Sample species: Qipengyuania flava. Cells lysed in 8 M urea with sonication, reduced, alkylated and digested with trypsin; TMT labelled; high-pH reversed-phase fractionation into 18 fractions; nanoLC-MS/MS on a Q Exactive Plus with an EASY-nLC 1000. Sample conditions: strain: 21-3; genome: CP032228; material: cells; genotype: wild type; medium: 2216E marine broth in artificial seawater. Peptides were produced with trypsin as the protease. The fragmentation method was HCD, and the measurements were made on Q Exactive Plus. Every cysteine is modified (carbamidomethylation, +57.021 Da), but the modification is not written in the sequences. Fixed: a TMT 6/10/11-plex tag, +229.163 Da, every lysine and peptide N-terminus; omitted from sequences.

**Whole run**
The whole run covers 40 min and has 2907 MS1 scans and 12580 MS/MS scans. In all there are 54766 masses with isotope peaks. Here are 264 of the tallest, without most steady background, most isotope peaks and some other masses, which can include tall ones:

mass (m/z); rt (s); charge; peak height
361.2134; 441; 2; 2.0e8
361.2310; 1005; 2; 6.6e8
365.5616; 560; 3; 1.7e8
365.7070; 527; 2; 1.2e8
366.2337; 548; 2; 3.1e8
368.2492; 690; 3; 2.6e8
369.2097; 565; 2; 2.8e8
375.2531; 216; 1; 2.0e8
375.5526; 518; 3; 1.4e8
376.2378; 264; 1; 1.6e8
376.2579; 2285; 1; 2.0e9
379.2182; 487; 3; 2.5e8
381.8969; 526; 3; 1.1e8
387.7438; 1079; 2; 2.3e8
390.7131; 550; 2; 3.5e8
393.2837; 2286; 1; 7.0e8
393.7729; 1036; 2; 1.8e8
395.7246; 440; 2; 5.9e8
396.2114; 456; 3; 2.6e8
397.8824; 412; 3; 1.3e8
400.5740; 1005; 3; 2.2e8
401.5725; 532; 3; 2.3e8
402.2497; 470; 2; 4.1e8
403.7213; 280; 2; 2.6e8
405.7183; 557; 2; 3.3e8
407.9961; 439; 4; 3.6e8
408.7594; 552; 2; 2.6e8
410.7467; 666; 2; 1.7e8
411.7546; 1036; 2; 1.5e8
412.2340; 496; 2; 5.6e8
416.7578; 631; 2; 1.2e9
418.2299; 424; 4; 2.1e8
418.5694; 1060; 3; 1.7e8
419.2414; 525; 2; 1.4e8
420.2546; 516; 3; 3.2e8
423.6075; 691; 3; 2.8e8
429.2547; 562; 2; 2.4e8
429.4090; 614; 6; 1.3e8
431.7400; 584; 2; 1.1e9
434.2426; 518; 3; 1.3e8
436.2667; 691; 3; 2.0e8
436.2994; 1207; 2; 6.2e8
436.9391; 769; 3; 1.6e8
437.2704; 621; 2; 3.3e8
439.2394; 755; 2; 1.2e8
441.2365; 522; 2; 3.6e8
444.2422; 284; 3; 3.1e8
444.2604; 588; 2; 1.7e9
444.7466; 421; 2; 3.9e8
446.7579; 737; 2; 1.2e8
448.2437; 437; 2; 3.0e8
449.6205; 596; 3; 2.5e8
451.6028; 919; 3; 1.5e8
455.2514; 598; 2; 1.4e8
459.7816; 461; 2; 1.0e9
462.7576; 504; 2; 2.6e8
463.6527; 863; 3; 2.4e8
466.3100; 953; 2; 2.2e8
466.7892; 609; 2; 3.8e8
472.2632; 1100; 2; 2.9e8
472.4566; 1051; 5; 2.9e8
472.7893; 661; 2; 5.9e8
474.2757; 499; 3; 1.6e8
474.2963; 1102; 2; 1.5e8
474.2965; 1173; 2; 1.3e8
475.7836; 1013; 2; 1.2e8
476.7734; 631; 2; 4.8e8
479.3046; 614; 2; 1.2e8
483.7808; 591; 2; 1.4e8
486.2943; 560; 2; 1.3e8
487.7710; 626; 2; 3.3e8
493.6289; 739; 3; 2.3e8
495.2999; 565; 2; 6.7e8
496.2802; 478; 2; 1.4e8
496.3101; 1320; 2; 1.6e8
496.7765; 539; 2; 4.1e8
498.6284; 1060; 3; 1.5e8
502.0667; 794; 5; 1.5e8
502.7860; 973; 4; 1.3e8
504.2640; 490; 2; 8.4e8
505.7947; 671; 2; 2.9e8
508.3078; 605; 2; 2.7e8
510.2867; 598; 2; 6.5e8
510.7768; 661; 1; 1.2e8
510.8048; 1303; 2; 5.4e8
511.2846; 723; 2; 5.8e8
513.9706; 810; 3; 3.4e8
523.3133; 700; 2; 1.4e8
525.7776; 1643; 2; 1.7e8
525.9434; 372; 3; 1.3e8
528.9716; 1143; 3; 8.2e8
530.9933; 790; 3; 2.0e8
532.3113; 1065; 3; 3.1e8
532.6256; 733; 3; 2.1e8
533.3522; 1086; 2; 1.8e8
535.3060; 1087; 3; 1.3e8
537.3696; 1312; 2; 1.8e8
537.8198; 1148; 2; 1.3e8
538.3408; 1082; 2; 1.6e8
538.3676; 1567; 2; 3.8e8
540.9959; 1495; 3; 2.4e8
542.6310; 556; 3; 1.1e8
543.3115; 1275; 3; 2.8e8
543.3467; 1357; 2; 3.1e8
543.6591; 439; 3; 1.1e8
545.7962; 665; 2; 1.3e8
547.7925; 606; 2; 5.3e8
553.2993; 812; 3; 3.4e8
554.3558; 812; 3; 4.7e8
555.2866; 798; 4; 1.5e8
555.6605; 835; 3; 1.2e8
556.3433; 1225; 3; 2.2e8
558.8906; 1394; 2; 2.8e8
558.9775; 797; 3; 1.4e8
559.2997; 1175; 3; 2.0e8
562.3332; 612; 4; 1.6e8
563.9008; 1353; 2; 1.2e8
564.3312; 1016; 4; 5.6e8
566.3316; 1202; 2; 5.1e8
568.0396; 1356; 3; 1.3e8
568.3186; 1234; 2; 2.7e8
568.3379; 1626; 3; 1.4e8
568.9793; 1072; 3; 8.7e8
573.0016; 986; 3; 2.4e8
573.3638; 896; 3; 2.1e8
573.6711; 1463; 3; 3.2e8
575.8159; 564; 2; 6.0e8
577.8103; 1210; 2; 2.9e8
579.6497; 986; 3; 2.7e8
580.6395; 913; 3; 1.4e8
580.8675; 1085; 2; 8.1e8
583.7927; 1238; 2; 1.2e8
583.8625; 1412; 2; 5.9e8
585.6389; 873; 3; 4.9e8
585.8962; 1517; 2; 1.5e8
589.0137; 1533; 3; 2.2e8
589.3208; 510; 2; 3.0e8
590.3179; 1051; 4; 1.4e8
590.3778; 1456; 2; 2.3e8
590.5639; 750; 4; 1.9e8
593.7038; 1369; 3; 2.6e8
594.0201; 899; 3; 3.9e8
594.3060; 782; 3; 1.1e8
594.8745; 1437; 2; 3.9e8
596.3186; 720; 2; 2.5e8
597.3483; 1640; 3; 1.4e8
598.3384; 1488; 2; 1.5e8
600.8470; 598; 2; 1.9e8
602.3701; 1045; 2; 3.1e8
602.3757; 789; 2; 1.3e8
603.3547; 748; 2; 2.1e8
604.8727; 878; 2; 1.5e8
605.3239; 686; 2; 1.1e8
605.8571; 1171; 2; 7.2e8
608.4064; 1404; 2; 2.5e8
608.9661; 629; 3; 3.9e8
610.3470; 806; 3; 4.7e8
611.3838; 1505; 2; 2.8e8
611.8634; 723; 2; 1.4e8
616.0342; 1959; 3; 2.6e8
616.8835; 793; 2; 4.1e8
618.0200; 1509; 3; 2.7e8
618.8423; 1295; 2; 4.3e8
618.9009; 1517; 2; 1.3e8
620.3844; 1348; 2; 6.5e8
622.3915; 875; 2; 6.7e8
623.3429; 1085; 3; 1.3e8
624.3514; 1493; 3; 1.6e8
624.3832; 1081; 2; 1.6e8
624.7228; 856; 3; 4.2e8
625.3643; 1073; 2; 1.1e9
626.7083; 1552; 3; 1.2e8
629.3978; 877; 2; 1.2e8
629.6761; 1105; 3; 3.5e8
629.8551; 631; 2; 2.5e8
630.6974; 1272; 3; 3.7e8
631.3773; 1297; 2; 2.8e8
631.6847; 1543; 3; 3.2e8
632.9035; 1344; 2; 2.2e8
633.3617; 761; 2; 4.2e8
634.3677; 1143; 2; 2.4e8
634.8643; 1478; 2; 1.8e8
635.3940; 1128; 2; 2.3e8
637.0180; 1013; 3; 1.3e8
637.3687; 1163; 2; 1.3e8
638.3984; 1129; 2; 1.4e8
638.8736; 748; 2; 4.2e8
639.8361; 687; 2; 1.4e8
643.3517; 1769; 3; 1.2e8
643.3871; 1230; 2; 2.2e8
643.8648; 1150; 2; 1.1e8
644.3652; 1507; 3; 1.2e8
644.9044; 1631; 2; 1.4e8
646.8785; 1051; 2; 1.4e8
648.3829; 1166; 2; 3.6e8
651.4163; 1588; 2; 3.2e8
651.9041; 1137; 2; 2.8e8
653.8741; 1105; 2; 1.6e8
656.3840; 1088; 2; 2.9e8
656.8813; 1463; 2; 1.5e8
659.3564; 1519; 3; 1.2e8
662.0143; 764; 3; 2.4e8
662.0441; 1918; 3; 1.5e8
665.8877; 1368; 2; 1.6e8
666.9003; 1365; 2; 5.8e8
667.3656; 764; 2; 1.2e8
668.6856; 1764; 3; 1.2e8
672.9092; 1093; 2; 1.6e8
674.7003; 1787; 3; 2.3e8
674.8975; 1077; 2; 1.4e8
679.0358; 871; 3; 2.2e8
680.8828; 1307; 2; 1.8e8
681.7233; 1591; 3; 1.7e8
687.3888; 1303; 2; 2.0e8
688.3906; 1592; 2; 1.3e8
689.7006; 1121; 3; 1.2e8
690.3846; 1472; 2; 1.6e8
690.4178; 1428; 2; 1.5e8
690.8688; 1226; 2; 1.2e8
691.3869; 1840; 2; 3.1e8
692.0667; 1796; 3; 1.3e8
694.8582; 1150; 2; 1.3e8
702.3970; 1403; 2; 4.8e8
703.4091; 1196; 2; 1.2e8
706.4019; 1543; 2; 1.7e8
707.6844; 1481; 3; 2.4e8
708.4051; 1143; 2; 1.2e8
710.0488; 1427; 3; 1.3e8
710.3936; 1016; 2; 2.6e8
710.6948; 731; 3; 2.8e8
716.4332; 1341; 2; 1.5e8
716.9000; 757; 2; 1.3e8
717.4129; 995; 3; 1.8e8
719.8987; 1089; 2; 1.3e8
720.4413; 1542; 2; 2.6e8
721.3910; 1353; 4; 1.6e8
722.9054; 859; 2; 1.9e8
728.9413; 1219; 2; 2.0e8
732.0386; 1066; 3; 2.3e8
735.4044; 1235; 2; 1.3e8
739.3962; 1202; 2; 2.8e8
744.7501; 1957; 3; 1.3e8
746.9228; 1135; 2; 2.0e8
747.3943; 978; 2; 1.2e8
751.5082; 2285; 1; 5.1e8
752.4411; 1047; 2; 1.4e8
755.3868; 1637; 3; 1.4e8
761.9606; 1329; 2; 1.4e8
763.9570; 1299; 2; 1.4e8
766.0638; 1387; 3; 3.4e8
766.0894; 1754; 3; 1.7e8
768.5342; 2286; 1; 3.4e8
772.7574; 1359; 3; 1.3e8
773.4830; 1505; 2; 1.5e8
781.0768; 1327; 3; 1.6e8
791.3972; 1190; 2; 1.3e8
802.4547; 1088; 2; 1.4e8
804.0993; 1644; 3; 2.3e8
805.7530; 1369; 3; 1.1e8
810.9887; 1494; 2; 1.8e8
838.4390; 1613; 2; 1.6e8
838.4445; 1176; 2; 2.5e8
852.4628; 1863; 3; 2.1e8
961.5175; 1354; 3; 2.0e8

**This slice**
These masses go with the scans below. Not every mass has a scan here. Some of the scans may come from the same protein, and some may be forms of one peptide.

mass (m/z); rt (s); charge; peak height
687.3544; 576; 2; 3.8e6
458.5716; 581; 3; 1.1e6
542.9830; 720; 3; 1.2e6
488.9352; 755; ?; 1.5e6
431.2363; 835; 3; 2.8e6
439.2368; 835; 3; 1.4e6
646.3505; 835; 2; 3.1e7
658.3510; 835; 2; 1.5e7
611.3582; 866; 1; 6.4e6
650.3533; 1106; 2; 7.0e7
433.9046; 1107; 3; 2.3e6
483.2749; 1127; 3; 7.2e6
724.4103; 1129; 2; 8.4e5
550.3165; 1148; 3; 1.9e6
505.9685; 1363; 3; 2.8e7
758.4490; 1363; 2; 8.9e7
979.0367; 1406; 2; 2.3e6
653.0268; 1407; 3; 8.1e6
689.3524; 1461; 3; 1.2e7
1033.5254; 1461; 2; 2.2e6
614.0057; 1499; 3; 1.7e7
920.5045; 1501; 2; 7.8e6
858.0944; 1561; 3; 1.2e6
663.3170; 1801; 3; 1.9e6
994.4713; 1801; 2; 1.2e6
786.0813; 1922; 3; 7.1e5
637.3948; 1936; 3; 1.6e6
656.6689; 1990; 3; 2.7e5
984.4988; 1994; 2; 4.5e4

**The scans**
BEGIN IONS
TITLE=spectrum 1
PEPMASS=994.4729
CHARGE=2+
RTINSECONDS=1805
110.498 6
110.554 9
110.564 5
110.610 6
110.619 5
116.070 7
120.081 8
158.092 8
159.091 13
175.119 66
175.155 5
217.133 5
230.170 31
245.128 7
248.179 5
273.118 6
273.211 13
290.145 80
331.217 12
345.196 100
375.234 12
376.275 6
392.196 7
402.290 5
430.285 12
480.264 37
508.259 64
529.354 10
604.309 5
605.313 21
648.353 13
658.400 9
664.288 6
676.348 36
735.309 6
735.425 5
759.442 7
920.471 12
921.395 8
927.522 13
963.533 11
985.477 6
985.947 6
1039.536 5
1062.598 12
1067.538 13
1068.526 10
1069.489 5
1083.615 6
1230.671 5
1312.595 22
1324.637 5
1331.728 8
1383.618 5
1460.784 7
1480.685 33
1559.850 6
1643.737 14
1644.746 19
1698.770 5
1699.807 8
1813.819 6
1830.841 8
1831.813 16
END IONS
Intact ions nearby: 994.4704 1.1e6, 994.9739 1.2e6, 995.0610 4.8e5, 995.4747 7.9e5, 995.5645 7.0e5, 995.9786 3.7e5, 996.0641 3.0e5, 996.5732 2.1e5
Interpreted peaks:
* 175.119 = y1 +R
* 290.145 = y2 +D
* 664.288 = y6
* 921.395 = y8 +WA
* 1312.595 = y11 +PFF
* 1383.618 = y12 +A
* 1480.685 = y13 +P
* 1643.737 = y14 +Y
* 345.196 = b1 +D
* 508.259 = b2 +Y
* 605.313 = b3 +P
* 676.348 = b4 +A
* 920.471 = b6 +PF
* 1067.538 = b7 +F
* 1324.637 = b9 +WA
* 1813.819 = b14
* 158.092 = y1-NH3
* 273.118 = y2-NH3
* 480.264 = a2
* 648.353 = a4
* 1039.536 = a7
* 985.477 = precursor-H2O^2
* 985.947 = precursor-NH3^2
* 217.133 = internal-PF-CO
* 245.128 = internal-PF
* 392.196 = internal-PFF
* 120.081 = imm. F
* 159.091 = imm. W
* 230.170 = tag ion
* 1644.746 = y14 13C
Leading candidate: DYPAPFFWASTADDR
Reliability: 99%
Source protein: S9 family peptidase (D0Y83_13705, A0A5P6NFU6, Qipengyuania flava)
Another precursor seems to contribute: TVVETFGVPLLGGDTVR (2+), giving y3 375.234, b2 430.285, b3 529.354, b4 658.400, b5 759.442, y9 927.522, b7 963.533, b8 1062.598, y11 1083.615, y13 1331.728

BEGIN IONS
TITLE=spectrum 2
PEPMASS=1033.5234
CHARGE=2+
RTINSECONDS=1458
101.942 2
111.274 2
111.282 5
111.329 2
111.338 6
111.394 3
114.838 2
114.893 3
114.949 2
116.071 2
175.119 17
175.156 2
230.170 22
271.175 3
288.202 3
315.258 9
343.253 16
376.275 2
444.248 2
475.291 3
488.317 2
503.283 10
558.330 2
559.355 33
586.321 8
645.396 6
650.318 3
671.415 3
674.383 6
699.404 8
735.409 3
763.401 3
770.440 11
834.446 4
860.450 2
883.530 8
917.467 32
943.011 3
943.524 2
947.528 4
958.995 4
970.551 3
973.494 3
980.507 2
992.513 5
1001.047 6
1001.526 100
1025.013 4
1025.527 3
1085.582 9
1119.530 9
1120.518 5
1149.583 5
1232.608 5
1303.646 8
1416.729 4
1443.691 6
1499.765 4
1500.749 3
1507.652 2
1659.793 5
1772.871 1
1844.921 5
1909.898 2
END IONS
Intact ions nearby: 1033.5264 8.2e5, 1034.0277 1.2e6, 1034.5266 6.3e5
Interpreted peaks:
* 175.119 = y1 +R
* 288.202 = y2 +L
* 488.317 = y4 +TV
* 559.355 = y5 +A
* 674.383 = y6 +D
* 860.450 = y8 +GE
* 917.467 = y9 +G
* 1119.530 = y11 +SD
* 1232.608 = y12 +L
* 1303.646 = y13 +A
* 1416.729 = y14 +I
* 343.253 = b1 +L
* 503.283 = b2 +C
* 650.318 = b3 +M[Oxidation]
* 763.401 = b4 +I
* 834.446 = b5 +A
* 947.528 = b6 +L
* 1149.583 = b8 +SD
* 271.175 = y2-NH3
* 1499.765 = y15-CH4SO
* 1659.793 = y16-CH4SO
* 586.321 = b3-CH4SO
* 699.404 = b4-CH4SO
* 770.440 = b5-CH4SO
* 883.530 = b6-CH4SO
* 970.551 = b7-CH4SO
* 1085.582 = b8-CH4SO
* 1443.691 = b12-CH4SO
* 315.258 = a1
* 475.291 = a2
* 735.409 = a4
* 1001.526 = precursor-CH4SO^2
* 1025.013 = precursor-NH3^2
* 230.170 = tag ion
Leading candidate: LCM[Oxidation]IALSDGGEDATVLR
Reliability: 99%
Source protein: S9 family peptidase (D0Y83_13705, A0A5P6NFU6, Qipengyuania flava)

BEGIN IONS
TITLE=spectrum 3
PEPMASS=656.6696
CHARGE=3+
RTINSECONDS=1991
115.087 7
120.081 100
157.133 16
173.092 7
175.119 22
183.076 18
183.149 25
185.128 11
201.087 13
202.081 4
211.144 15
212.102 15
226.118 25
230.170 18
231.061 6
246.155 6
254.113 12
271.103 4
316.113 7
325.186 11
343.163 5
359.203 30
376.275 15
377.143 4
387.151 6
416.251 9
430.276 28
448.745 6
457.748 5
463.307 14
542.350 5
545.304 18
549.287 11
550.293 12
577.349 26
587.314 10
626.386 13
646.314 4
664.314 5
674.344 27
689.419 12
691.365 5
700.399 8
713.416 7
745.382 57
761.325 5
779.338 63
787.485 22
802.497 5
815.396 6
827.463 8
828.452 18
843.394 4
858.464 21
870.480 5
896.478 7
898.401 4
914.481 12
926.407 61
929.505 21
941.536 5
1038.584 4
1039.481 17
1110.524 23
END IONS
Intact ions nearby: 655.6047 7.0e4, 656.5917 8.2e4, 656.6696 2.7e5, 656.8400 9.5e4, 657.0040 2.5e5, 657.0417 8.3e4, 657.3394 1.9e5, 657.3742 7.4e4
Interpreted peaks:
* 175.119 = y1 +R
* 246.155 = y2 +A
* 430.276 = y4 +AI
* 545.304 = y5 +D
* 674.344 = y6 +E
* 745.382 = y7 +A
* 858.464 = y8 +I
* 929.505 = y9 +A
* 549.287 = b2 +TW[Dioxidation]
* 664.314 = b3 +D
* 779.338 = b4 +D
* 926.407 = b5 +F
* 1039.481 = b6 +L
* 1110.524 = b7 +A
* 761.325 = b4-H2O
* 157.133 = internal-LA-CO
* 173.092 = internal-AE-CO
* 183.076 = internal-AE-H2O
* 185.128 = internal-LA
* 201.087 = internal-AE
* 231.061 = internal-DD
* 316.113 = internal-AED
* 387.151 = internal-AEDA
* 120.081 = imm. F
* 230.170 = tag ion
Leading candidate: TW[Dioxidation]DDFLAIAEDAIAR
Reliability: 90%
Source protein: S9 family peptidase (D0Y83_13705, A0A5P6NFU6, Qipengyuania flava)

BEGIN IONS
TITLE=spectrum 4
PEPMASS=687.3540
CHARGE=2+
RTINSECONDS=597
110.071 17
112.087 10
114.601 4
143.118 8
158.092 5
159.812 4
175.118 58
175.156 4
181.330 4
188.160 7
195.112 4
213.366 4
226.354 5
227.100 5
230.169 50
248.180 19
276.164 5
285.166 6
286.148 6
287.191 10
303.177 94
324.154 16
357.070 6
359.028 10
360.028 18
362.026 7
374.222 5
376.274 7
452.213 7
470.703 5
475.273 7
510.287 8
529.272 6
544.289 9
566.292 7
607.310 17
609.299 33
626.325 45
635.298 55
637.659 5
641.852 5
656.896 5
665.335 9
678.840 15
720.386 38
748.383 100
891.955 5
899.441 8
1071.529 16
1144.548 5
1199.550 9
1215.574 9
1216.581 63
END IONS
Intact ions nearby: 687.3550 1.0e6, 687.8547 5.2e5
Interpreted peaks:
* 175.118 = y1 +R
* 303.177 = y2 +Q
* 529.272 = y4 +PE
* 626.325 = y5 +P
* 899.441 = y7 +CL
* 287.191 = b1 +G
* 374.222 = b2 +S
* 475.273 = b3 +T
* 635.298 = b4 +C
* 748.383 = b5 +L
* 1071.529 = b8 +PPE
* 158.092 = y1-NH3
* 285.166 = y2-H2O
* 286.148 = y2-NH3
* 609.299 = y5-NH3
* 607.310 = a4
* 720.386 = a5
* 678.840 = precursor-NH3^2
* 195.112 = internal-PP
* 227.100 = internal-PE
* 324.154 = internal-PPE
* 452.213 = internal-PPEQ
* 112.087 = imm. R-NH3
* 230.169 = tag ion
Leading candidate: GSTCLPPEQR
Reliability: 99%
Source protein: S9 family peptidase (D0Y83_13705, A0A5P6NFU6, Qipengyuania flava)

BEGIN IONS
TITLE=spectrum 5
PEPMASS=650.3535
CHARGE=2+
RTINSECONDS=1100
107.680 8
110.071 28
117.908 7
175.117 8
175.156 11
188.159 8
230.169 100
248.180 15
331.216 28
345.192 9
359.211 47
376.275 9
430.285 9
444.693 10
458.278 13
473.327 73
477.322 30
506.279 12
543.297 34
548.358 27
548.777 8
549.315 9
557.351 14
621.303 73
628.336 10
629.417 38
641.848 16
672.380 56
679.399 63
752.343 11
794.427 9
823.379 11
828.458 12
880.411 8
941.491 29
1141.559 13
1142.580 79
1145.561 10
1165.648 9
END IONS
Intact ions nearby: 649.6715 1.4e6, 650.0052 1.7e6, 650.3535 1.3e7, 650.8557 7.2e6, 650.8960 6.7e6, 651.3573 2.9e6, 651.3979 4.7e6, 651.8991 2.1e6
Interpreted peaks:
* 376.275 = y1 +K
* 477.322 = y2 +T
* 548.358 = y3 +A
* 679.399 = y4 +M
* 794.427 = y5 +D
* 941.491 = y6 +F
* 359.211 = b1 +E
* 506.279 = b2 +F
* 621.303 = b3 +D
* 752.343 = b4 +M
* 823.379 = b5 +A
* 331.216 = a1
* 230.169 = tag ion
Leading candidate: EFDMATK
Reliability: 99%
Source protein: S9 family peptidase (D0Y83_13705, A0A5P6NFU6, Qipengyuania flava)

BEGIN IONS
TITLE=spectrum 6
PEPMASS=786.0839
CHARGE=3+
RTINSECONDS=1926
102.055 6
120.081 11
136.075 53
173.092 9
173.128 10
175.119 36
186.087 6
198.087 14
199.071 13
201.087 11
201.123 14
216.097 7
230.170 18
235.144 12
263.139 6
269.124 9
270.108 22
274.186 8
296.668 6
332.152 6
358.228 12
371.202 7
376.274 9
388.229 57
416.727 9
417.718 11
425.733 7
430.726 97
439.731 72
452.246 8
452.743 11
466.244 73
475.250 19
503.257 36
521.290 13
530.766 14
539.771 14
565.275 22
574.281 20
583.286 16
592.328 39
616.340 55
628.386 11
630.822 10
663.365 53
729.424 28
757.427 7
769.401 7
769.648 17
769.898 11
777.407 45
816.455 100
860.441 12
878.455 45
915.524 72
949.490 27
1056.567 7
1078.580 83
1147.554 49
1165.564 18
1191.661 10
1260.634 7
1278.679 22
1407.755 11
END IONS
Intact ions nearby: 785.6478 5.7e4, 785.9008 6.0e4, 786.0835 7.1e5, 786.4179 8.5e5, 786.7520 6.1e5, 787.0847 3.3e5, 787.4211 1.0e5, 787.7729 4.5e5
Interpreted peaks:
* 175.119 = y1 +R
* 274.186 = y2 +V
* 388.229 = y3 +N
* 503.257 = y4 +D
* 616.340 = y5 +L
* 729.424 = y6 +L
* 816.455 = y7 +S
* 915.524 = y8 +V
* 1078.580 = y9 +Y
* 1191.661 = y10 +L
* 1407.755 = y12 +ES
* 358.228 = b1 +Q
* 521.290 = b2 +Y
* 592.328 = b3 +A
* 663.365 = b4 +A
* 777.407 = b5 +N
* 878.455 = b6 +T
* 949.490 = b7 +A
* 1165.564 = b9 +ES
* 371.202 = y3-NH3
* 860.441 = b6-H2O
* 1147.554 = b9-H2O
* 1260.634 = b10-H2O
* 173.092 = internal-TA
* 173.128 = internal-SL-CO
* 186.087 = internal-AN
* 198.087 = internal-NT-H2O
* 201.087 = internal-AE
* 201.123 = internal-SL
* 216.097 = internal-NT
* 235.144 = internal-YV-CO
* 263.139 = internal-YV
* 102.055 = imm. E
* 136.075 = imm. Y
* 230.170 = tag ion
Leading candidate: QYAANTAESLYVSLLDNVR
Reliability: 99%
Source protein: S9 family peptidase (D0Y83_13705, A0A5P6NFU6, Qipengyuania flava)

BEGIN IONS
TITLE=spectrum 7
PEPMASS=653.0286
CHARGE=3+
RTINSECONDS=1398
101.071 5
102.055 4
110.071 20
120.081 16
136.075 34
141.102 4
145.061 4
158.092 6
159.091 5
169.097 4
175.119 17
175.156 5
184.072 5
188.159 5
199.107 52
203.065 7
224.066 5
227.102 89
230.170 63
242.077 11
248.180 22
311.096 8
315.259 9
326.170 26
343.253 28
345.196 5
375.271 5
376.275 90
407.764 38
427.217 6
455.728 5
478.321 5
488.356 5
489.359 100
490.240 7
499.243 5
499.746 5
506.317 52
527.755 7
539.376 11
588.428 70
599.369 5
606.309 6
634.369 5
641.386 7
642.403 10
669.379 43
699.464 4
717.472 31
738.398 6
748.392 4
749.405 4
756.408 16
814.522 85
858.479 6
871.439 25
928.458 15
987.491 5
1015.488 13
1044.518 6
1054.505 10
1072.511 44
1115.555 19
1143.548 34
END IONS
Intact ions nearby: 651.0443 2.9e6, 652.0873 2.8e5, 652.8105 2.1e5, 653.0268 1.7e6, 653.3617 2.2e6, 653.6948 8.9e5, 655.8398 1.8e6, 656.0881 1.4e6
Interpreted peaks:
* 376.275 = y1 +K
* 489.359 = y2 +L
* 588.428 = y3 +V
* 717.472 = y4 +E
* 814.522 = y5 +P
* 407.764 = y5^2
* 343.253 = b1 +L
* 506.317 = b2 +Y
* 669.379 = b3 +Y
* 756.408 = b4 +S
* 871.439 = b5 +D
* 928.458 = b6 +G
* 1015.488 = b7 +S
* 1072.511 = b8 +G
* 1143.548 = b9 +A
* 699.464 = y4-H2O
* 738.398 = b4-H2O
* 1054.505 = b8-H2O
* 315.259 = a1
* 478.321 = a2
* 641.386 = a3
* 987.491 = a7
* 1044.518 = a8
* 1115.555 = a9
* 141.102 = internal-AP-CO
* 145.061 = internal-GS
* 169.097 = internal-AP
* 199.107 = internal-PE-CO
* 203.065 = internal-SD
* 227.102 = internal-PE
* 326.170 = internal-PEV
* 102.055 = imm. E
* 136.075 = imm. Y
* 230.170 = tag ion
Leading candidate: LYYSDGSGAPEVLK
Reliability: 99%
Source protein: S9 family peptidase (D0Y83_13705, A0A5P6NFU6, Qipengyuania flava)

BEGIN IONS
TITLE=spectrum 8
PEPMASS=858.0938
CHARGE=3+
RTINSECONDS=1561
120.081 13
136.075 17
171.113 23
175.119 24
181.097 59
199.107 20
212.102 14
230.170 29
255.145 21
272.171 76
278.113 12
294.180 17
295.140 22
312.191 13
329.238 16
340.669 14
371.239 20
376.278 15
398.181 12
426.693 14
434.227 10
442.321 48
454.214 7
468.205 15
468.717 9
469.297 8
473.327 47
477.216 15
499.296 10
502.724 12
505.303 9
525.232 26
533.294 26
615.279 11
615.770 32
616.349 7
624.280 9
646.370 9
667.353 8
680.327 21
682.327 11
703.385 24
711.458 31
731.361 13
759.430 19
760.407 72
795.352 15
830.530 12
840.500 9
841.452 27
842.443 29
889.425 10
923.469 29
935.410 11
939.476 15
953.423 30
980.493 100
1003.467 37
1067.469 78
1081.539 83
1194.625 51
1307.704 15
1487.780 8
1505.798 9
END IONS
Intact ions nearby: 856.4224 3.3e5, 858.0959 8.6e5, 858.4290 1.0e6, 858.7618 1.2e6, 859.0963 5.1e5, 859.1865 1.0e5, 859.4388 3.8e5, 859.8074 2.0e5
Interpreted peaks:
* 175.119 = y1 +R
* 272.171 = y2 +P
* 371.239 = y3 +V
* 499.296 = y4 +Q
* 646.370 = y5 +F
* 703.385 = y6 +G
* 760.407 = y7 +G
* 923.469 = y8 +Y
* 980.493 = y9 +G
* 1081.539 = y10 +T
* 1194.625 = y11 +L
* 1307.704 = y12 +L
* 1505.798 = y14 +PT
* 434.227 = b2 +GM[Oxidation]
* 533.294 = b3 +V
* 680.327 = b4 +M[Oxidation]
* 795.352 = b5 +D
* 953.423 = b7 +GT
* 1067.469 = b8 +N
* 255.145 = y2-NH3
* 1487.780 = y14-H2O
* 469.297 = b3-CH4SO
* 731.361 = b5-CH4SO
* 889.425 = b7-CH4SO
* 935.410 = b7-H2O
* 1003.467 = b8-CH4SO
* 505.303 = a3
* 171.113 = internal-PT-CO
* 181.097 = internal-PT-H2O
* 199.107 = internal-PT
* 212.102 = internal-NP
* 278.113 = internal-GYG
* 294.180 = internal-PTL-H2O
* 312.191 = internal-PTL
* 120.081 = imm. F
* 136.075 = imm. Y
* 230.170 = tag ion
Leading candidate: GM[Oxidation]VM[Oxidation]DGTNPTLLTGYGGFQVPR
Reliability: 99%
Source protein: S9 family peptidase (D0Y83_13705, A0A5P6NFU6, Qipengyuania flava)

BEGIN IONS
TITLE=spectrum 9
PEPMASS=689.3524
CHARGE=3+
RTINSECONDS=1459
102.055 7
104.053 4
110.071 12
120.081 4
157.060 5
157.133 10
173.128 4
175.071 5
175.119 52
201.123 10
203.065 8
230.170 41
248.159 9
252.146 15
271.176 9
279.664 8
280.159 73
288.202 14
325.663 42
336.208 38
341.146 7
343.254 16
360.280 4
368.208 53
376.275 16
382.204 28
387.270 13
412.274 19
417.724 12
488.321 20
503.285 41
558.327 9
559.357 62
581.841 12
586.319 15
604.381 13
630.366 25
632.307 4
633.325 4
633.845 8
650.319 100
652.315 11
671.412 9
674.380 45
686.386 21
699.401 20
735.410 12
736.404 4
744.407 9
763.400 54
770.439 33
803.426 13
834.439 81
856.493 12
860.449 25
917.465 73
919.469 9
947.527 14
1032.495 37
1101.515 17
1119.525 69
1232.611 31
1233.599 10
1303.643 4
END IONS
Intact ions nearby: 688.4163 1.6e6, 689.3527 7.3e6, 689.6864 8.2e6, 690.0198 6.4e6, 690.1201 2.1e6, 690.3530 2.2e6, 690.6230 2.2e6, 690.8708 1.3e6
Same neutral mass as scan 2, at another charge and at about the same time. Recurring here: that scan's y4, y5, y6, y8, y9, y11, y12 and y13.
Interpreted peaks:
* 175.119 = y1 +R
* 288.202 = y2 +L
* 387.270 = y3 +V
* 488.321 = y4 +T
* 559.357 = y5 +A
* 674.380 = y6 +D
* 803.426 = y7 +E
* 860.449 = y8 +G
* 917.465 = y9 +G
* 1032.495 = y10 +D
* 1119.525 = y11 +S
* 1232.611 = y12 +L
* 1303.643 = y13 +A
* 343.254 = b1 +L
* 503.285 = b2 +C
* 650.319 = b3 +M[Oxidation]
* 763.400 = b4 +I
* 834.439 = b5 +A
* 947.527 = b6 +L
* 271.176 = y2-NH3
* 1101.515 = y11-H2O
* 586.319 = b3-CH4SO
* 632.307 = b3-H2O
* 699.401 = b4-CH4SO
* 770.439 = b5-CH4SO
* 735.410 = a4
* 173.128 = internal-LS-CO
* 175.071 = internal-SD-CO
* 201.123 = internal-LS
* 203.065 = internal-SD
* 102.055 = imm. E
* 104.053 = imm. M
* 230.170 = tag ion
Leading candidate: LCM[Oxidation]IALSDGGEDATVLR
Reliability: 99%
Source protein: S9 family peptidase (D0Y83_13705, A0A5P6NFU6, Qipengyuania flava)

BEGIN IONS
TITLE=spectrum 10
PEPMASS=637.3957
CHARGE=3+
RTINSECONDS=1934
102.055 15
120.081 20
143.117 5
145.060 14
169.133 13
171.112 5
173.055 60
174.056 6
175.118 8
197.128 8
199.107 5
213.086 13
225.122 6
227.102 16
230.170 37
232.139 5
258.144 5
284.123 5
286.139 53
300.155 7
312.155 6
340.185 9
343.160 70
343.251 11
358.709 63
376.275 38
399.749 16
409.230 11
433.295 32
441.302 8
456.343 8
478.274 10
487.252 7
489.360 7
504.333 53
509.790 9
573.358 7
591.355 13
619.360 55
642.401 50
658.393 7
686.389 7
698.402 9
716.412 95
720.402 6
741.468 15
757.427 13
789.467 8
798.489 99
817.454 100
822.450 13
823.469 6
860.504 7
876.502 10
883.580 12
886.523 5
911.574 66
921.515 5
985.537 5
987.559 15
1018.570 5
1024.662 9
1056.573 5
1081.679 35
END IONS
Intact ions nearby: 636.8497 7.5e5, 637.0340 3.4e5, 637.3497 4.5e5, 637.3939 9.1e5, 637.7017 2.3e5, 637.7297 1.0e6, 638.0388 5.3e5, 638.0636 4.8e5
Interpreted peaks:
* 376.275 = y1 +K
* 433.295 = y2 +G
* 504.333 = y3 +A
* 619.360 = y4 +N[Deamidated]
* 716.412 = y5 +P
* 358.709 = y5^2
* 886.523 = y7 +GL
* 343.251 = b1 +L
* 642.401 = b4 +LAD
* 741.468 = b5 +V
* 798.489 = b6 +G
* 911.574 = b7 +L
* 1024.662 = b8 +L
* 1081.679 = b9 +G
* 883.580 = a7
* 143.117 = internal-GL-CO
* 171.112 = internal-GL
* 213.086 = internal-PN[Deamidated]
* 284.123 = internal-PN[Deamidated]A
* 286.139 = internal-ADV
* 300.155 = internal-LAD
* 343.160 = internal-ADVG
* 230.170 = tag ion
Leading candidate: LLADVGLLGLPN[Deamidated]AGK
Reliability: 99%
Source protein: GTPase Obg (obg, A0A3T1CKJ9, Qipengyuania flava)

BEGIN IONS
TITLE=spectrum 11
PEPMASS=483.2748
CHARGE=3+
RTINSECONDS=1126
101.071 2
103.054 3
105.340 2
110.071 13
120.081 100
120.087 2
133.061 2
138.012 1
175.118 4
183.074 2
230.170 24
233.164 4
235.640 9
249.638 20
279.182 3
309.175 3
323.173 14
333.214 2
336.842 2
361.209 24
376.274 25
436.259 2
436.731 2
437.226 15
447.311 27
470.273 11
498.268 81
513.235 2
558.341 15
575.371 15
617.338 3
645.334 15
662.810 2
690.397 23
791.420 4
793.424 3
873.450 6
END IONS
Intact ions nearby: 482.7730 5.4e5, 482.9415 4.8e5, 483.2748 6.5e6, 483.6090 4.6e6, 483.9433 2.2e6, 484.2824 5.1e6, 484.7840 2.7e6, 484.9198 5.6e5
Interpreted peaks:
* 376.274 = y1 +K
* 447.311 = y2 +A
* 575.371 = y3 +Q
* 690.397 = y4 +D
* 361.209 = b1 +M
* 498.268 = b2 +H
* 249.638 = b2^2
* 645.334 = b3 +F
* 323.173 = b3^2
* 873.450 = b5 +LD
* 437.226 = b5^2
* 558.341 = y3-NH3
* 333.214 = a1
* 470.273 = a2
* 617.338 = a3
* 101.071 = imm. Q
* 110.071 = imm. H
* 120.081 = imm. F
* 230.170 = tag ion
Leading candidate: MHFLDQAK
Reliability: 99%
Source protein: GTPase Obg (obg, A0A3T1CKJ9, Qipengyuania flava)

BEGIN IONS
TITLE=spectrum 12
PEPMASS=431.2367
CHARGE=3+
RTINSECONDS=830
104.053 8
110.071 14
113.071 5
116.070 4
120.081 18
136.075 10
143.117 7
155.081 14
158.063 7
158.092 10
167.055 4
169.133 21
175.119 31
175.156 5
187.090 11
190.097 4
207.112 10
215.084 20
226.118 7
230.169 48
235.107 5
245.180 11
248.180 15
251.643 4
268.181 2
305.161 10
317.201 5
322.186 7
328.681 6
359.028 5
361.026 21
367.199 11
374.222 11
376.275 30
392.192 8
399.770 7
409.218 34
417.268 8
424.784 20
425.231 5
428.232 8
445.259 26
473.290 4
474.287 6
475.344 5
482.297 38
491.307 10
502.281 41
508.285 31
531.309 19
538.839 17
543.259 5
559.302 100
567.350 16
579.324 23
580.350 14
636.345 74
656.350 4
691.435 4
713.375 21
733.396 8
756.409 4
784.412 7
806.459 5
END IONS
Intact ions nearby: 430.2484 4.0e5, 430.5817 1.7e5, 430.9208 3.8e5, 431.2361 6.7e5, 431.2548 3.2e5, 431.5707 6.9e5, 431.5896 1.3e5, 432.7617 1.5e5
Interpreted peaks:
* 175.119 = y1 +R
* 322.186 = y2 +F
* 409.218 = y3 +S
* 508.285 = y4 +V
* 579.324 = y5 +A
* 636.345 = y6 +G
* 733.396 = y7 +P
* 367.199 = y7^2
* 317.201 = b1 +S
* 374.222 = b2 +G
* 445.259 = b3 +A
* 502.281 = b4 +G
* 559.302 = b5 +G
* 656.350 = b6 +P
* 713.375 = b7 +G
* 784.412 = b8 +A
* 158.092 = y1-NH3
* 305.161 = y2-NH3
* 392.192 = y3-NH3
* 417.268 = a3
* 474.287 = a4
* 531.309 = a5
* 425.231 = precursor-H2O^3
* 155.081 = internal-GP
* 207.112 = internal-SF-CO
* 226.118 = internal-PGA
* 235.107 = internal-SF
* 120.081 = imm. F
* 230.169 = tag ion
Leading candidate: SGAGGPGAVSFR
Reliability: 99%
Source protein: GTPase Obg (obg, A0A3T1CKJ9, Qipengyuania flava)

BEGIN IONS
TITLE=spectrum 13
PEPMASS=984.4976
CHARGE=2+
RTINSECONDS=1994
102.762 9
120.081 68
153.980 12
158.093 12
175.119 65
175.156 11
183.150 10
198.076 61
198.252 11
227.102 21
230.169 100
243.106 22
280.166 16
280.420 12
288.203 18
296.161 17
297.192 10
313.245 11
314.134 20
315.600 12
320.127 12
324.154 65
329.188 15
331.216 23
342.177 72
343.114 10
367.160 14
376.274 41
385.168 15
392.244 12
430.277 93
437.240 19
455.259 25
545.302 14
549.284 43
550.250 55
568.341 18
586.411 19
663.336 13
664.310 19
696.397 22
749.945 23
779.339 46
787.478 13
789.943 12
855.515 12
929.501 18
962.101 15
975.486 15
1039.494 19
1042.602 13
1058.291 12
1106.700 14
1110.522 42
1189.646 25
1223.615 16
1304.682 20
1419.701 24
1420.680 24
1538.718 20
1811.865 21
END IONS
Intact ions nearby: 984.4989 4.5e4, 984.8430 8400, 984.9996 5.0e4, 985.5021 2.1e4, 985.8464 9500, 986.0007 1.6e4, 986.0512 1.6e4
The same neutral mass as scan 3, in a different charge state and at about the same time. Recurring here: that scan's b3, b4, b6, b7, y1, y4, y5 and y9.
Interpreted peaks:
* 175.119 = y1 +R
* 430.277 = y4 +AIA
* 545.302 = y5 +D
* 929.501 = y9
* 1189.646 = y11 +FL
* 1304.682 = y12 +D
* 1419.701 = y13 +D
* 331.216 = b1 +T
* 549.284 = b2 +W[Dioxidation]
* 664.310 = b3 +D
* 779.339 = b4 +D
* 1039.494 = b6 +FL
* 1110.522 = b7 +A
* 1223.615 = b8 +I
* 1538.718 = b11 +AED
* 158.093 = y1-NH3
* 975.486 = precursor-H2O^2
* 120.081 = imm. F
* 230.169 = tag ion
Leading candidate: TW[Dioxidation]DDFLAIAEDAIAR
Reliability: 90%
Source protein: S9 family peptidase (D0Y83_13705, A0A5P6NFU6, Qipengyuania flava)

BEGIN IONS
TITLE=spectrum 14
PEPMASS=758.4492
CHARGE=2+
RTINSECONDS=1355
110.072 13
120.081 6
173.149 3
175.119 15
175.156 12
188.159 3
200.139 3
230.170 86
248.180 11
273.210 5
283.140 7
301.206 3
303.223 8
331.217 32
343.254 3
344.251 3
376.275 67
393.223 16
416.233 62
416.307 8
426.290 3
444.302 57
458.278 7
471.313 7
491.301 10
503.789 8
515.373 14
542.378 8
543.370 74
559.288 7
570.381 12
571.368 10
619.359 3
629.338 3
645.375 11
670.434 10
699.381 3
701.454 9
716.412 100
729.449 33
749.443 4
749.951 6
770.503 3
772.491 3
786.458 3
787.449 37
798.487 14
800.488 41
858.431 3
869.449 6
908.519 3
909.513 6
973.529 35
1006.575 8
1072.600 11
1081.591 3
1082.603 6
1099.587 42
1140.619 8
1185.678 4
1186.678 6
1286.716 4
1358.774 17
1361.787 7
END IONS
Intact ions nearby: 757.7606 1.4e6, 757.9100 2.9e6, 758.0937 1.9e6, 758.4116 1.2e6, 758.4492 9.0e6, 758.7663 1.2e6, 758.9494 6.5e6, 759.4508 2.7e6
Interpreted peaks:
* 376.275 = y1 +K
* 491.301 = y2 +D
* 619.359 = y3 +Q
* 716.412 = y4 +P
* 787.449 = y5 +A
* 973.529 = y6 +W
* 1072.600 = y7 +V
* 1185.678 = y8 +L
* 331.217 = b1 +T
* 444.302 = b2 +L
* 543.370 = b3 +V
* 729.449 = b4 +W
* 800.488 = b5 +A
* 1140.619 = b8 +PQD
* 699.381 = y4-NH3
* 426.290 = b2-H2O
* 303.223 = a1
* 416.307 = a2
* 515.373 = a3
* 701.454 = a4
* 772.491 = a5
* 749.443 = precursor-H2O^2
* 230.170 = tag ion
* 749.951 = precursor-H2O^2 13C
Leading candidate: TLVWAPQDK
Reliability: 99%
Source protein: S9 family peptidase (D0Y83_13705, A0A5P6NFU6, Qipengyuania flava)

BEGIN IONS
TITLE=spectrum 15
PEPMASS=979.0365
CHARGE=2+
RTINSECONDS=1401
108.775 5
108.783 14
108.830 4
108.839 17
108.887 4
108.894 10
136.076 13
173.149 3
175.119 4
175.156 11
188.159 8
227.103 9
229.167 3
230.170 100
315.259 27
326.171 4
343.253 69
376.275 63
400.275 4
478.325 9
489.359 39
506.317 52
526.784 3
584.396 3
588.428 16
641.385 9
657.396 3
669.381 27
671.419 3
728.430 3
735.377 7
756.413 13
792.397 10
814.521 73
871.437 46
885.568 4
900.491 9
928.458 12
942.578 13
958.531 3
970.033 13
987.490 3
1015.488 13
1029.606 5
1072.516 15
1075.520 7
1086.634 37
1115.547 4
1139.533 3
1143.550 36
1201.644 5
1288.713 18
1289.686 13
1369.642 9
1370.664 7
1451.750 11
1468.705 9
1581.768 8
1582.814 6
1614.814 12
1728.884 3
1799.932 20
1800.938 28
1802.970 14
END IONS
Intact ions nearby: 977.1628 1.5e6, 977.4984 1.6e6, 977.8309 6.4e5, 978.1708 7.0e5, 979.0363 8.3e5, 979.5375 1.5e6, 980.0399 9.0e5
Same neutral mass as scan 7, in a different charge state and at about the same time. Shared peaks include scan 7's b6, b7, b8, b9, y1, y2, y3 and y5.
Interpreted peaks:
* 376.275 = y1 +K
* 489.359 = y2 +L
* 588.428 = y3 +V
* 814.521 = y5 +PE
* 885.568 = y6 +A
* 942.578 = y7 +G
* 1029.606 = y8 +S
* 1086.634 = y9 +G
* 1451.750 = y12 +YSD
* 1614.814 = y13 +Y
* 343.253 = b1 +L
* 506.317 = b2 +Y
* 669.381 = b3 +Y
* 756.413 = b4 +S
* 871.437 = b5 +D
* 928.458 = b6 +G
* 1015.488 = b7 +S
* 1072.516 = b8 +G
* 1143.550 = b9 +A
* 1369.642 = b11 +PE
* 1468.705 = b12 +V
* 315.259 = a1
* 478.325 = a2
* 641.385 = a3
* 987.490 = a7
* 1115.547 = a9
* 970.033 = precursor-H2O^2
* 227.103 = internal-PE
* 326.171 = internal-PEV
* 136.076 = imm. Y
* 230.170 = tag ion
Leading candidate: LYYSDGSGAPEVLK
Reliability: 99%
Source protein: S9 family peptidase (D0Y83_13705, A0A5P6NFU6, Qipengyuania flava)

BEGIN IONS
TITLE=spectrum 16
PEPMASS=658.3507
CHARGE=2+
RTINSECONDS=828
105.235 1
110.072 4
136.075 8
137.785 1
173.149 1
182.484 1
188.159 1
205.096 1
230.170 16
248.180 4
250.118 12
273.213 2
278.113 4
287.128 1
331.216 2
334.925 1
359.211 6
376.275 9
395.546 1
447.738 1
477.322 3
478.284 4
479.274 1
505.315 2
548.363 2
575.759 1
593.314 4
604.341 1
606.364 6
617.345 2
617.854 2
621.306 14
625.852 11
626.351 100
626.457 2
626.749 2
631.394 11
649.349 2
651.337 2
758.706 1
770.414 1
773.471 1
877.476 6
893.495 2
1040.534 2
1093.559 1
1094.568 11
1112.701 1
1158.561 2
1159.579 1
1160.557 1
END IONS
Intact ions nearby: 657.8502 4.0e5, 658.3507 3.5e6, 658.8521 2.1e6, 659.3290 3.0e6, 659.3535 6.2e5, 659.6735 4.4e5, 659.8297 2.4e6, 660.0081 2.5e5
Relative to scan 5, this peptide measures about 15.99 Da heavier. The peaks in common include that scan's b1, b3, y1, y2 and y3.
Interpreted peaks:
* 376.275 = y1 +K
* 477.322 = y2 +T
* 548.363 = y3 +A
* 359.211 = b1 +E
* 621.306 = b3 +FD
* 631.394 = y4-CH4SO
* 893.495 = y6-CH4SO
* 331.216 = a1
* 478.284 = a2
* 593.314 = a3
* 626.351 = precursor-CH4SO^2
* 649.349 = precursor-H2O^2
* 230.170 = tag ion
Leading candidate: EFDM[Oxidation]ATK
Reliability: 98%
Source protein: S9 family peptidase (D0Y83_13705, A0A5P6NFU6, Qipengyuania flava)

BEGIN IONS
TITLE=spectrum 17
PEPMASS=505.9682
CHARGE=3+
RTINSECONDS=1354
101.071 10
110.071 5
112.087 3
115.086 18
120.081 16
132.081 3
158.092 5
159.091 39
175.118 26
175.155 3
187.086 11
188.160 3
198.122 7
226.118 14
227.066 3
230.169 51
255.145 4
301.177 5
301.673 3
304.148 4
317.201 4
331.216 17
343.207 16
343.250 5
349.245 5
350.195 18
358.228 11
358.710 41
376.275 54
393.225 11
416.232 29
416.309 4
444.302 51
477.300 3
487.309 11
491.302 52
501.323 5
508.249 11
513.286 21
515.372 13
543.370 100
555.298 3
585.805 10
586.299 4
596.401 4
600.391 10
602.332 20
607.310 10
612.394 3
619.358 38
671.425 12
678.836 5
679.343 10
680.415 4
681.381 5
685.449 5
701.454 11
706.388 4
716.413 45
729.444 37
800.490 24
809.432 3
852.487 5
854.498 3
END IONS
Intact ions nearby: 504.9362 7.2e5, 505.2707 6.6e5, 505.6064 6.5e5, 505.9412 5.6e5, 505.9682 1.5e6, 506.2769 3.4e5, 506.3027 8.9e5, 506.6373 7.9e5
The same neutral mass as scan 14, at another charge and at about the same time. Shared peaks include that scan's b2, b3, b4, b5, y1, y2, y3 and y4.
Interpreted peaks:
* 376.275 = y1 +K
* 491.302 = y2 +D
* 619.358 = y3 +Q
* 716.413 = y4 +P
* 358.710 = y4^2
* 331.216 = b1 +T
* 444.302 = b2 +L
* 543.370 = b3 +V
* 729.444 = b4 +W
* 800.490 = b5 +A
* 602.332 = y3-NH3
* 301.177 = y3-H2O^2
* 301.673 = y3-NH3^2
* 350.195 = y4-NH3^2
* 416.309 = a2
* 515.372 = a3
* 701.454 = a4
* 198.122 = internal-PQ-CO
* 226.118 = internal-PQ
* 101.071 = imm. Q
* 159.091 = imm. W
* 230.169 = tag ion
Leading candidate: TLVWAPQDK
Reliability: 99%
Source protein: S9 family peptidase (D0Y83_13705, A0A5P6NFU6, Qipengyuania flava)

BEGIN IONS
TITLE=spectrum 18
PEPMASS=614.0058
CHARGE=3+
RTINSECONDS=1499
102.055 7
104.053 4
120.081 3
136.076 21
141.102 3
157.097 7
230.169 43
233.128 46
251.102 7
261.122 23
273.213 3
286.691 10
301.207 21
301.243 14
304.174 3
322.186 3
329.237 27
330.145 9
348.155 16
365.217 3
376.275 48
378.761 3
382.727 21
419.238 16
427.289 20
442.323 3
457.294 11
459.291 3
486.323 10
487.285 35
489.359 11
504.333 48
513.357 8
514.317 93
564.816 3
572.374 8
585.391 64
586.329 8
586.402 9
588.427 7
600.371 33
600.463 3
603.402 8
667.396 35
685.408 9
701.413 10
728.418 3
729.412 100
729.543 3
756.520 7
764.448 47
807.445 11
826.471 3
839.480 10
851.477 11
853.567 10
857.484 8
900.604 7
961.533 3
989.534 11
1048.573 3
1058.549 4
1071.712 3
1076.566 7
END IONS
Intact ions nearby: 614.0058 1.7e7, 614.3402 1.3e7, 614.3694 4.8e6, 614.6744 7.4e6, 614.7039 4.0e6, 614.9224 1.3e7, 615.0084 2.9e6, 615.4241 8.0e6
Interpreted peaks:
* 376.275 = y1 +K
* 504.333 = y2 +Q
* 667.396 = y3 +Y
* 764.448 = y4 +P
* 382.727 = y4^2
* 851.477 = y5 +S
* 301.207 = b1 +A
* 487.285 = b2 +W
* 600.371 = b3 +I
* 729.412 = b4 +E
* 826.471 = b5 +P
* 989.534 = b6 +Y
* 1076.566 = b7 +S
* 486.323 = y2-H2O
* 1058.549 = b7-H2O
* 273.213 = a1
* 459.291 = a2
* 572.374 = a3
* 701.413 = a4
* 961.533 = a6
* 233.128 = internal-PY-CO
* 251.102 = internal-YS
* 261.122 = internal-PY
* 330.145 = internal-PYS-H2O
* 348.155 = internal-PYS
* 102.055 = imm. E
* 136.076 = imm. Y
* 230.169 = tag ion
Leading candidate: AWIEPYSPYQK
Reliability: 99%
Source protein: S9 family peptidase (D0Y83_13705, A0A5P6NFU6, Qipengyuania flava)
Another precursor seems to contribute: VLAIGGLK (2+), giving b2 442.323, y2 489.359, b3 513.357, y4 603.402, b7 853.567, y7 900.604

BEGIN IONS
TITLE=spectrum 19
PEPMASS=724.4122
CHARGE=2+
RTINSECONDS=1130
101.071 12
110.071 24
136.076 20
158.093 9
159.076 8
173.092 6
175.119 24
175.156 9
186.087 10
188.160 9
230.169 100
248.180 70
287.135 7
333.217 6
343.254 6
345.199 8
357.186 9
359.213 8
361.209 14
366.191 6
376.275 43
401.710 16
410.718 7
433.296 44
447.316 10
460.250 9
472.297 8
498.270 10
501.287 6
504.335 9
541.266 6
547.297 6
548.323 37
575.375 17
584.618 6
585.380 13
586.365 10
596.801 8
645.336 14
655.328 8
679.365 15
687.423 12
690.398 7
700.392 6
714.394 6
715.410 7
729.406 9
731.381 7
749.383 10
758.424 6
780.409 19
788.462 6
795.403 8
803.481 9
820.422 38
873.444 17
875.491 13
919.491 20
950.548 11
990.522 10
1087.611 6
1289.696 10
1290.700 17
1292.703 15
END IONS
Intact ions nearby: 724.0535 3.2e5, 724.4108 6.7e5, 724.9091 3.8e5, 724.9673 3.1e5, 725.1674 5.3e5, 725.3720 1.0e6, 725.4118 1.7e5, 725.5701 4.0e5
Same neutral mass as scan 11, at another charge and at about the same time. The peaks in common include that scan's b1, b2, b3, b5, y1, y2, y3 and y4.
Interpreted peaks:
* 376.275 = y1 +K
* 447.316 = y2 +A
* 575.375 = y3 +Q
* 690.398 = y4 +D
* 803.481 = y5 +L
* 950.548 = y6 +F
* 1087.611 = y7 +H
* 361.209 = b1 +M
* 498.270 = b2 +H
* 645.336 = b3 +F
* 758.424 = b4 +L
* 873.444 = b5 +D
* 333.217 = a1
* 715.410 = precursor-H2O^2
* 101.071 = imm. Q
* 110.071 = imm. H
* 230.169 = tag ion
Leading candidate: MHFLDQAK
Reliability: 99%
Source protein: GTPase Obg (obg, A0A3T1CKJ9, Qipengyuania flava)

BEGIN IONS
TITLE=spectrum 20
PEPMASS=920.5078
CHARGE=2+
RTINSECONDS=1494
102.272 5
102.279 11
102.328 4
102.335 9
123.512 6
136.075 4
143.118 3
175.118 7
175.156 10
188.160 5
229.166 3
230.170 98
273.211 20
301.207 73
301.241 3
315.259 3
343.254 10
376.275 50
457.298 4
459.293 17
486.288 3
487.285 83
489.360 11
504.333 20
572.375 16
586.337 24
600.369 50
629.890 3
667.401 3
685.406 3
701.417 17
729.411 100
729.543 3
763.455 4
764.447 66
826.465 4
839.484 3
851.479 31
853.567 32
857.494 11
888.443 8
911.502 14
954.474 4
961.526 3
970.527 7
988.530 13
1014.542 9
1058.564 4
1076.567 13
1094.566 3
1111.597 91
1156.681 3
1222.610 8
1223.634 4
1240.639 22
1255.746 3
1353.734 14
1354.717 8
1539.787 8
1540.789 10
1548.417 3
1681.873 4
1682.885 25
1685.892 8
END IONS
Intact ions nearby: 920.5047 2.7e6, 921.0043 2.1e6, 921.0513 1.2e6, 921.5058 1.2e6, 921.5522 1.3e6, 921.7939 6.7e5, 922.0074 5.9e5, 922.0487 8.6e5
Same neutral mass as scan 18, at another charge and at about the same time. Recurring here: scan 18's b4, b5, b7, y1, y2, y3, y4 and y5.
Interpreted peaks:
* 376.275 = y1 +K
* 504.333 = y2 +Q
* 667.401 = y3 +Y
* 764.447 = y4 +P
* 851.479 = y5 +S
* 1014.542 = y6 +Y
* 1111.597 = y7 +P
* 1240.639 = y8 +E
* 1353.734 = y9 +I
* 301.207 = b1 +A
* 487.285 = b2 +W
* 600.369 = b3 +I
* 729.411 = b4 +E
* 826.465 = b5 +P
* 1076.567 = b7 +YS
* 1094.566 = y7-NH3
* 273.211 = a1
* 459.293 = a2
* 572.375 = a3
* 701.417 = a4
* 911.502 = precursor-H2O^2
* 136.075 = imm. Y
* 230.170 = tag ion
Leading candidate: AWIEPYSPYQK
Reliability: 99%
Source protein: S9 family peptidase (D0Y83_13705, A0A5P6NFU6, Qipengyuania flava)
Another precursor seems to contribute: IGADVATMPPAVIK (2+), giving y2 489.360, b4 586.337, b5 685.406, y6 853.567, b7 857.494, b8 988.530

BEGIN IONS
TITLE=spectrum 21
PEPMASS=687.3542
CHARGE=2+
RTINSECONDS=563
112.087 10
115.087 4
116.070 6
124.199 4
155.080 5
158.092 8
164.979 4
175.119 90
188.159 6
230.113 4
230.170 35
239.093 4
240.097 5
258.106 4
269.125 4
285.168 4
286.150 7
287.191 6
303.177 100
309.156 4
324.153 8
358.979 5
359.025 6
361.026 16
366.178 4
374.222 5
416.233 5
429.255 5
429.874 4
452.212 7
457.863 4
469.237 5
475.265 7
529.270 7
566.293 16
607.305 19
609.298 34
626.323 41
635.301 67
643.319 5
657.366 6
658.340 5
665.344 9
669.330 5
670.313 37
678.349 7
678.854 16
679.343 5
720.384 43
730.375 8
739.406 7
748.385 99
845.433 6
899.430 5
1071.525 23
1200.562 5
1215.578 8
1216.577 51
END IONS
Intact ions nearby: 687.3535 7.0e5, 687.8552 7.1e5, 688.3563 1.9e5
The same precursor as scan 4. Shared peaks include that scan's b4, b5, b8, y1, y2, y4, y5 and y7.
Interpreted peaks:
* 175.119 = y1 +R
* 303.177 = y2 +Q
* 529.270 = y4 +PE
* 626.323 = y5 +P
* 739.406 = y6 +L
* 899.430 = y7 +C
* 287.191 = b1 +G
* 374.222 = b2 +S
* 475.265 = b3 +T
* 635.301 = b4 +C
* 748.385 = b5 +L
* 845.433 = b6 +P
* 1071.525 = b8 +PE
* 158.092 = y1-NH3
* 285.168 = y2-H2O
* 286.150 = y2-NH3
* 609.298 = y5-NH3
* 730.375 = b5-H2O
* 607.305 = a4
* 720.384 = a5
* 678.349 = precursor-H2O^2
* 230.113 = internal-EQ-CO
* 240.097 = internal-EQ-H2O
* 258.106 = internal-EQ
* 324.153 = internal-PPE
* 452.212 = internal-PPEQ
* 112.087 = imm. R-NH3
* 230.170 = tag ion
Leading candidate: GSTCLPPEQR
Reliability: 99%
Source protein: S9 family peptidase (D0Y83_13705, A0A5P6NFU6, Qipengyuania flava)

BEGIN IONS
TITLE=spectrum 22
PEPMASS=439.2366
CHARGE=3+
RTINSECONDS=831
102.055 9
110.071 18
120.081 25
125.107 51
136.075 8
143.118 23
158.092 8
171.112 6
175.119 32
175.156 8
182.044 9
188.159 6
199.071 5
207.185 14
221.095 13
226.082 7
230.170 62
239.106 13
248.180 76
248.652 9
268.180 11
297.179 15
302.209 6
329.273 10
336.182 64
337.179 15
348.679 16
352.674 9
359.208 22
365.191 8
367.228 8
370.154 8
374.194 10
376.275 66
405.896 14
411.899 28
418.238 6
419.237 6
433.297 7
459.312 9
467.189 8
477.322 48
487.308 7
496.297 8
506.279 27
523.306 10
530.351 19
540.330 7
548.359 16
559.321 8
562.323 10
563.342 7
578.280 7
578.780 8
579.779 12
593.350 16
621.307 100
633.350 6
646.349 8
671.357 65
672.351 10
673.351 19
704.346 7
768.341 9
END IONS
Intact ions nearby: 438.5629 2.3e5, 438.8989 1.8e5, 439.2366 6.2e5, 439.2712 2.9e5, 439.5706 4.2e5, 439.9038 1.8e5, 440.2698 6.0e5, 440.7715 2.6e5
Same neutral mass as scan 16, in a different charge state and at about the same time. Shared peaks include scan 16's b1, b3, y1, y2 and y3.
Interpreted peaks:
* 376.275 = y1 +K
* 477.322 = y2 +T
* 548.359 = y3 +A
* 359.208 = b1 +E
* 506.279 = b2 +F
* 621.307 = b3 +D
* 768.341 = b4 +M[Oxidation]
* 459.312 = y2-H2O
* 530.351 = y3-H2O
* 704.346 = b4-CH4SO
* 102.055 = imm. E
* 120.081 = imm. F
* 230.170 = tag ion
Leading candidate: EFDM[Oxidation]ATK
Reliability: 99%
Source protein: S9 family peptidase (D0Y83_13705, A0A5P6NFU6, Qipengyuania flava)

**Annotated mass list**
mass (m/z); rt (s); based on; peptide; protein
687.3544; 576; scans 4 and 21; GSTCLPPEQR; S9 family peptidase (A0A5P6NFU6)
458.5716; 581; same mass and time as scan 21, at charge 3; GSTCLPPEQR; S9 family peptidase (A0A5P6NFU6)
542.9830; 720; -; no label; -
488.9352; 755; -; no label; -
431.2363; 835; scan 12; SGAGGPGAVSFR; obg
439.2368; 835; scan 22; EFDM[Oxidation]ATK; S9 family peptidase (A0A5P6NFU6)
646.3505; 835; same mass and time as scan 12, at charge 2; SGAGGPGAVSFR; obg
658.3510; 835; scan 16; EFDM[Oxidation]ATK; S9 family peptidase (A0A5P6NFU6)
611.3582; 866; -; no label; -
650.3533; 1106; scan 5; EFDMATK; S9 family peptidase (A0A5P6NFU6)
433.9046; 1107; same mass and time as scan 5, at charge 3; EFDMATK; S9 family peptidase (A0A5P6NFU6)
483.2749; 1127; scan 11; MHFLDQAK; obg
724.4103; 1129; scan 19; MHFLDQAK; obg
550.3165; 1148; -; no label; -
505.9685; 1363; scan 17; TLVWAPQDK; S9 family peptidase (A0A5P6NFU6)
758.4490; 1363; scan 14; TLVWAPQDK; S9 family peptidase (A0A5P6NFU6)
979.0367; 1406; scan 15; LYYSDGSGAPEVLK; S9 family peptidase (A0A5P6NFU6)
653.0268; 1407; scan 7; LYYSDGSGAPEVLK; S9 family peptidase (A0A5P6NFU6)
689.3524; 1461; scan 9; LCM[Oxidation]IALSDGGEDATVLR; S9 family peptidase (A0A5P6NFU6)
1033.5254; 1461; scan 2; LCM[Oxidation]IALSDGGEDATVLR; S9 family peptidase (A0A5P6NFU6)
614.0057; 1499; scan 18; AWIEPYSPYQK; S9 family peptidase (A0A5P6NFU6)
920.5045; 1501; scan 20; AWIEPYSPYQK; S9 family peptidase (A0A5P6NFU6)
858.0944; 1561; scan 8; GM[Oxidation]VM[Oxidation]DGTNPTLLTGYGGFQVPR; S9 family peptidase (A0A5P6NFU6)
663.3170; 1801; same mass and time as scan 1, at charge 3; DYPAPFFWASTADDR; S9 family peptidase (A0A5P6NFU6)
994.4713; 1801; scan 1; DYPAPFFWASTADDR; S9 family peptidase (A0A5P6NFU6)
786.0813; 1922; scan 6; QYAANTAESLYVSLLDNVR; S9 family peptidase (A0A5P6NFU6)
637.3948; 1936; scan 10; LLADVGLLGLPN[Deamidated]AGK; obg
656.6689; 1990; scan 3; TW[Dioxidation]DDFLAIAEDAIAR; S9 family peptidase (A0A5P6NFU6)
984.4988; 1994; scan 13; TW[Dioxidation]DDFLAIAEDAIAR; S9 family peptidase (A0A5P6NFU6)

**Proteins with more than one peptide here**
- Scans 1, 2, 3, 4, 5, 6, 7, 8, 9, 13, 14, 15, 16, 17, 18, 20, 21 and 22: 10 peptides of S9 family peptidase (D0Y83_13705, A0A5P6NFU6, Qipengyuania flava). These scans cover residues 132-165, 328-336, 340-358, 409-422, 457-478, 524-538, 607-617 and 623-637 of its 693 residues.
- Scans 10, 11, 12 and 19: 3 peptides of GTPase Obg (obg, A0A3T1CKJ9, Qipengyuania flava). These scans cover residues 1-8, 13-24 and 158-172 of its 352 residues.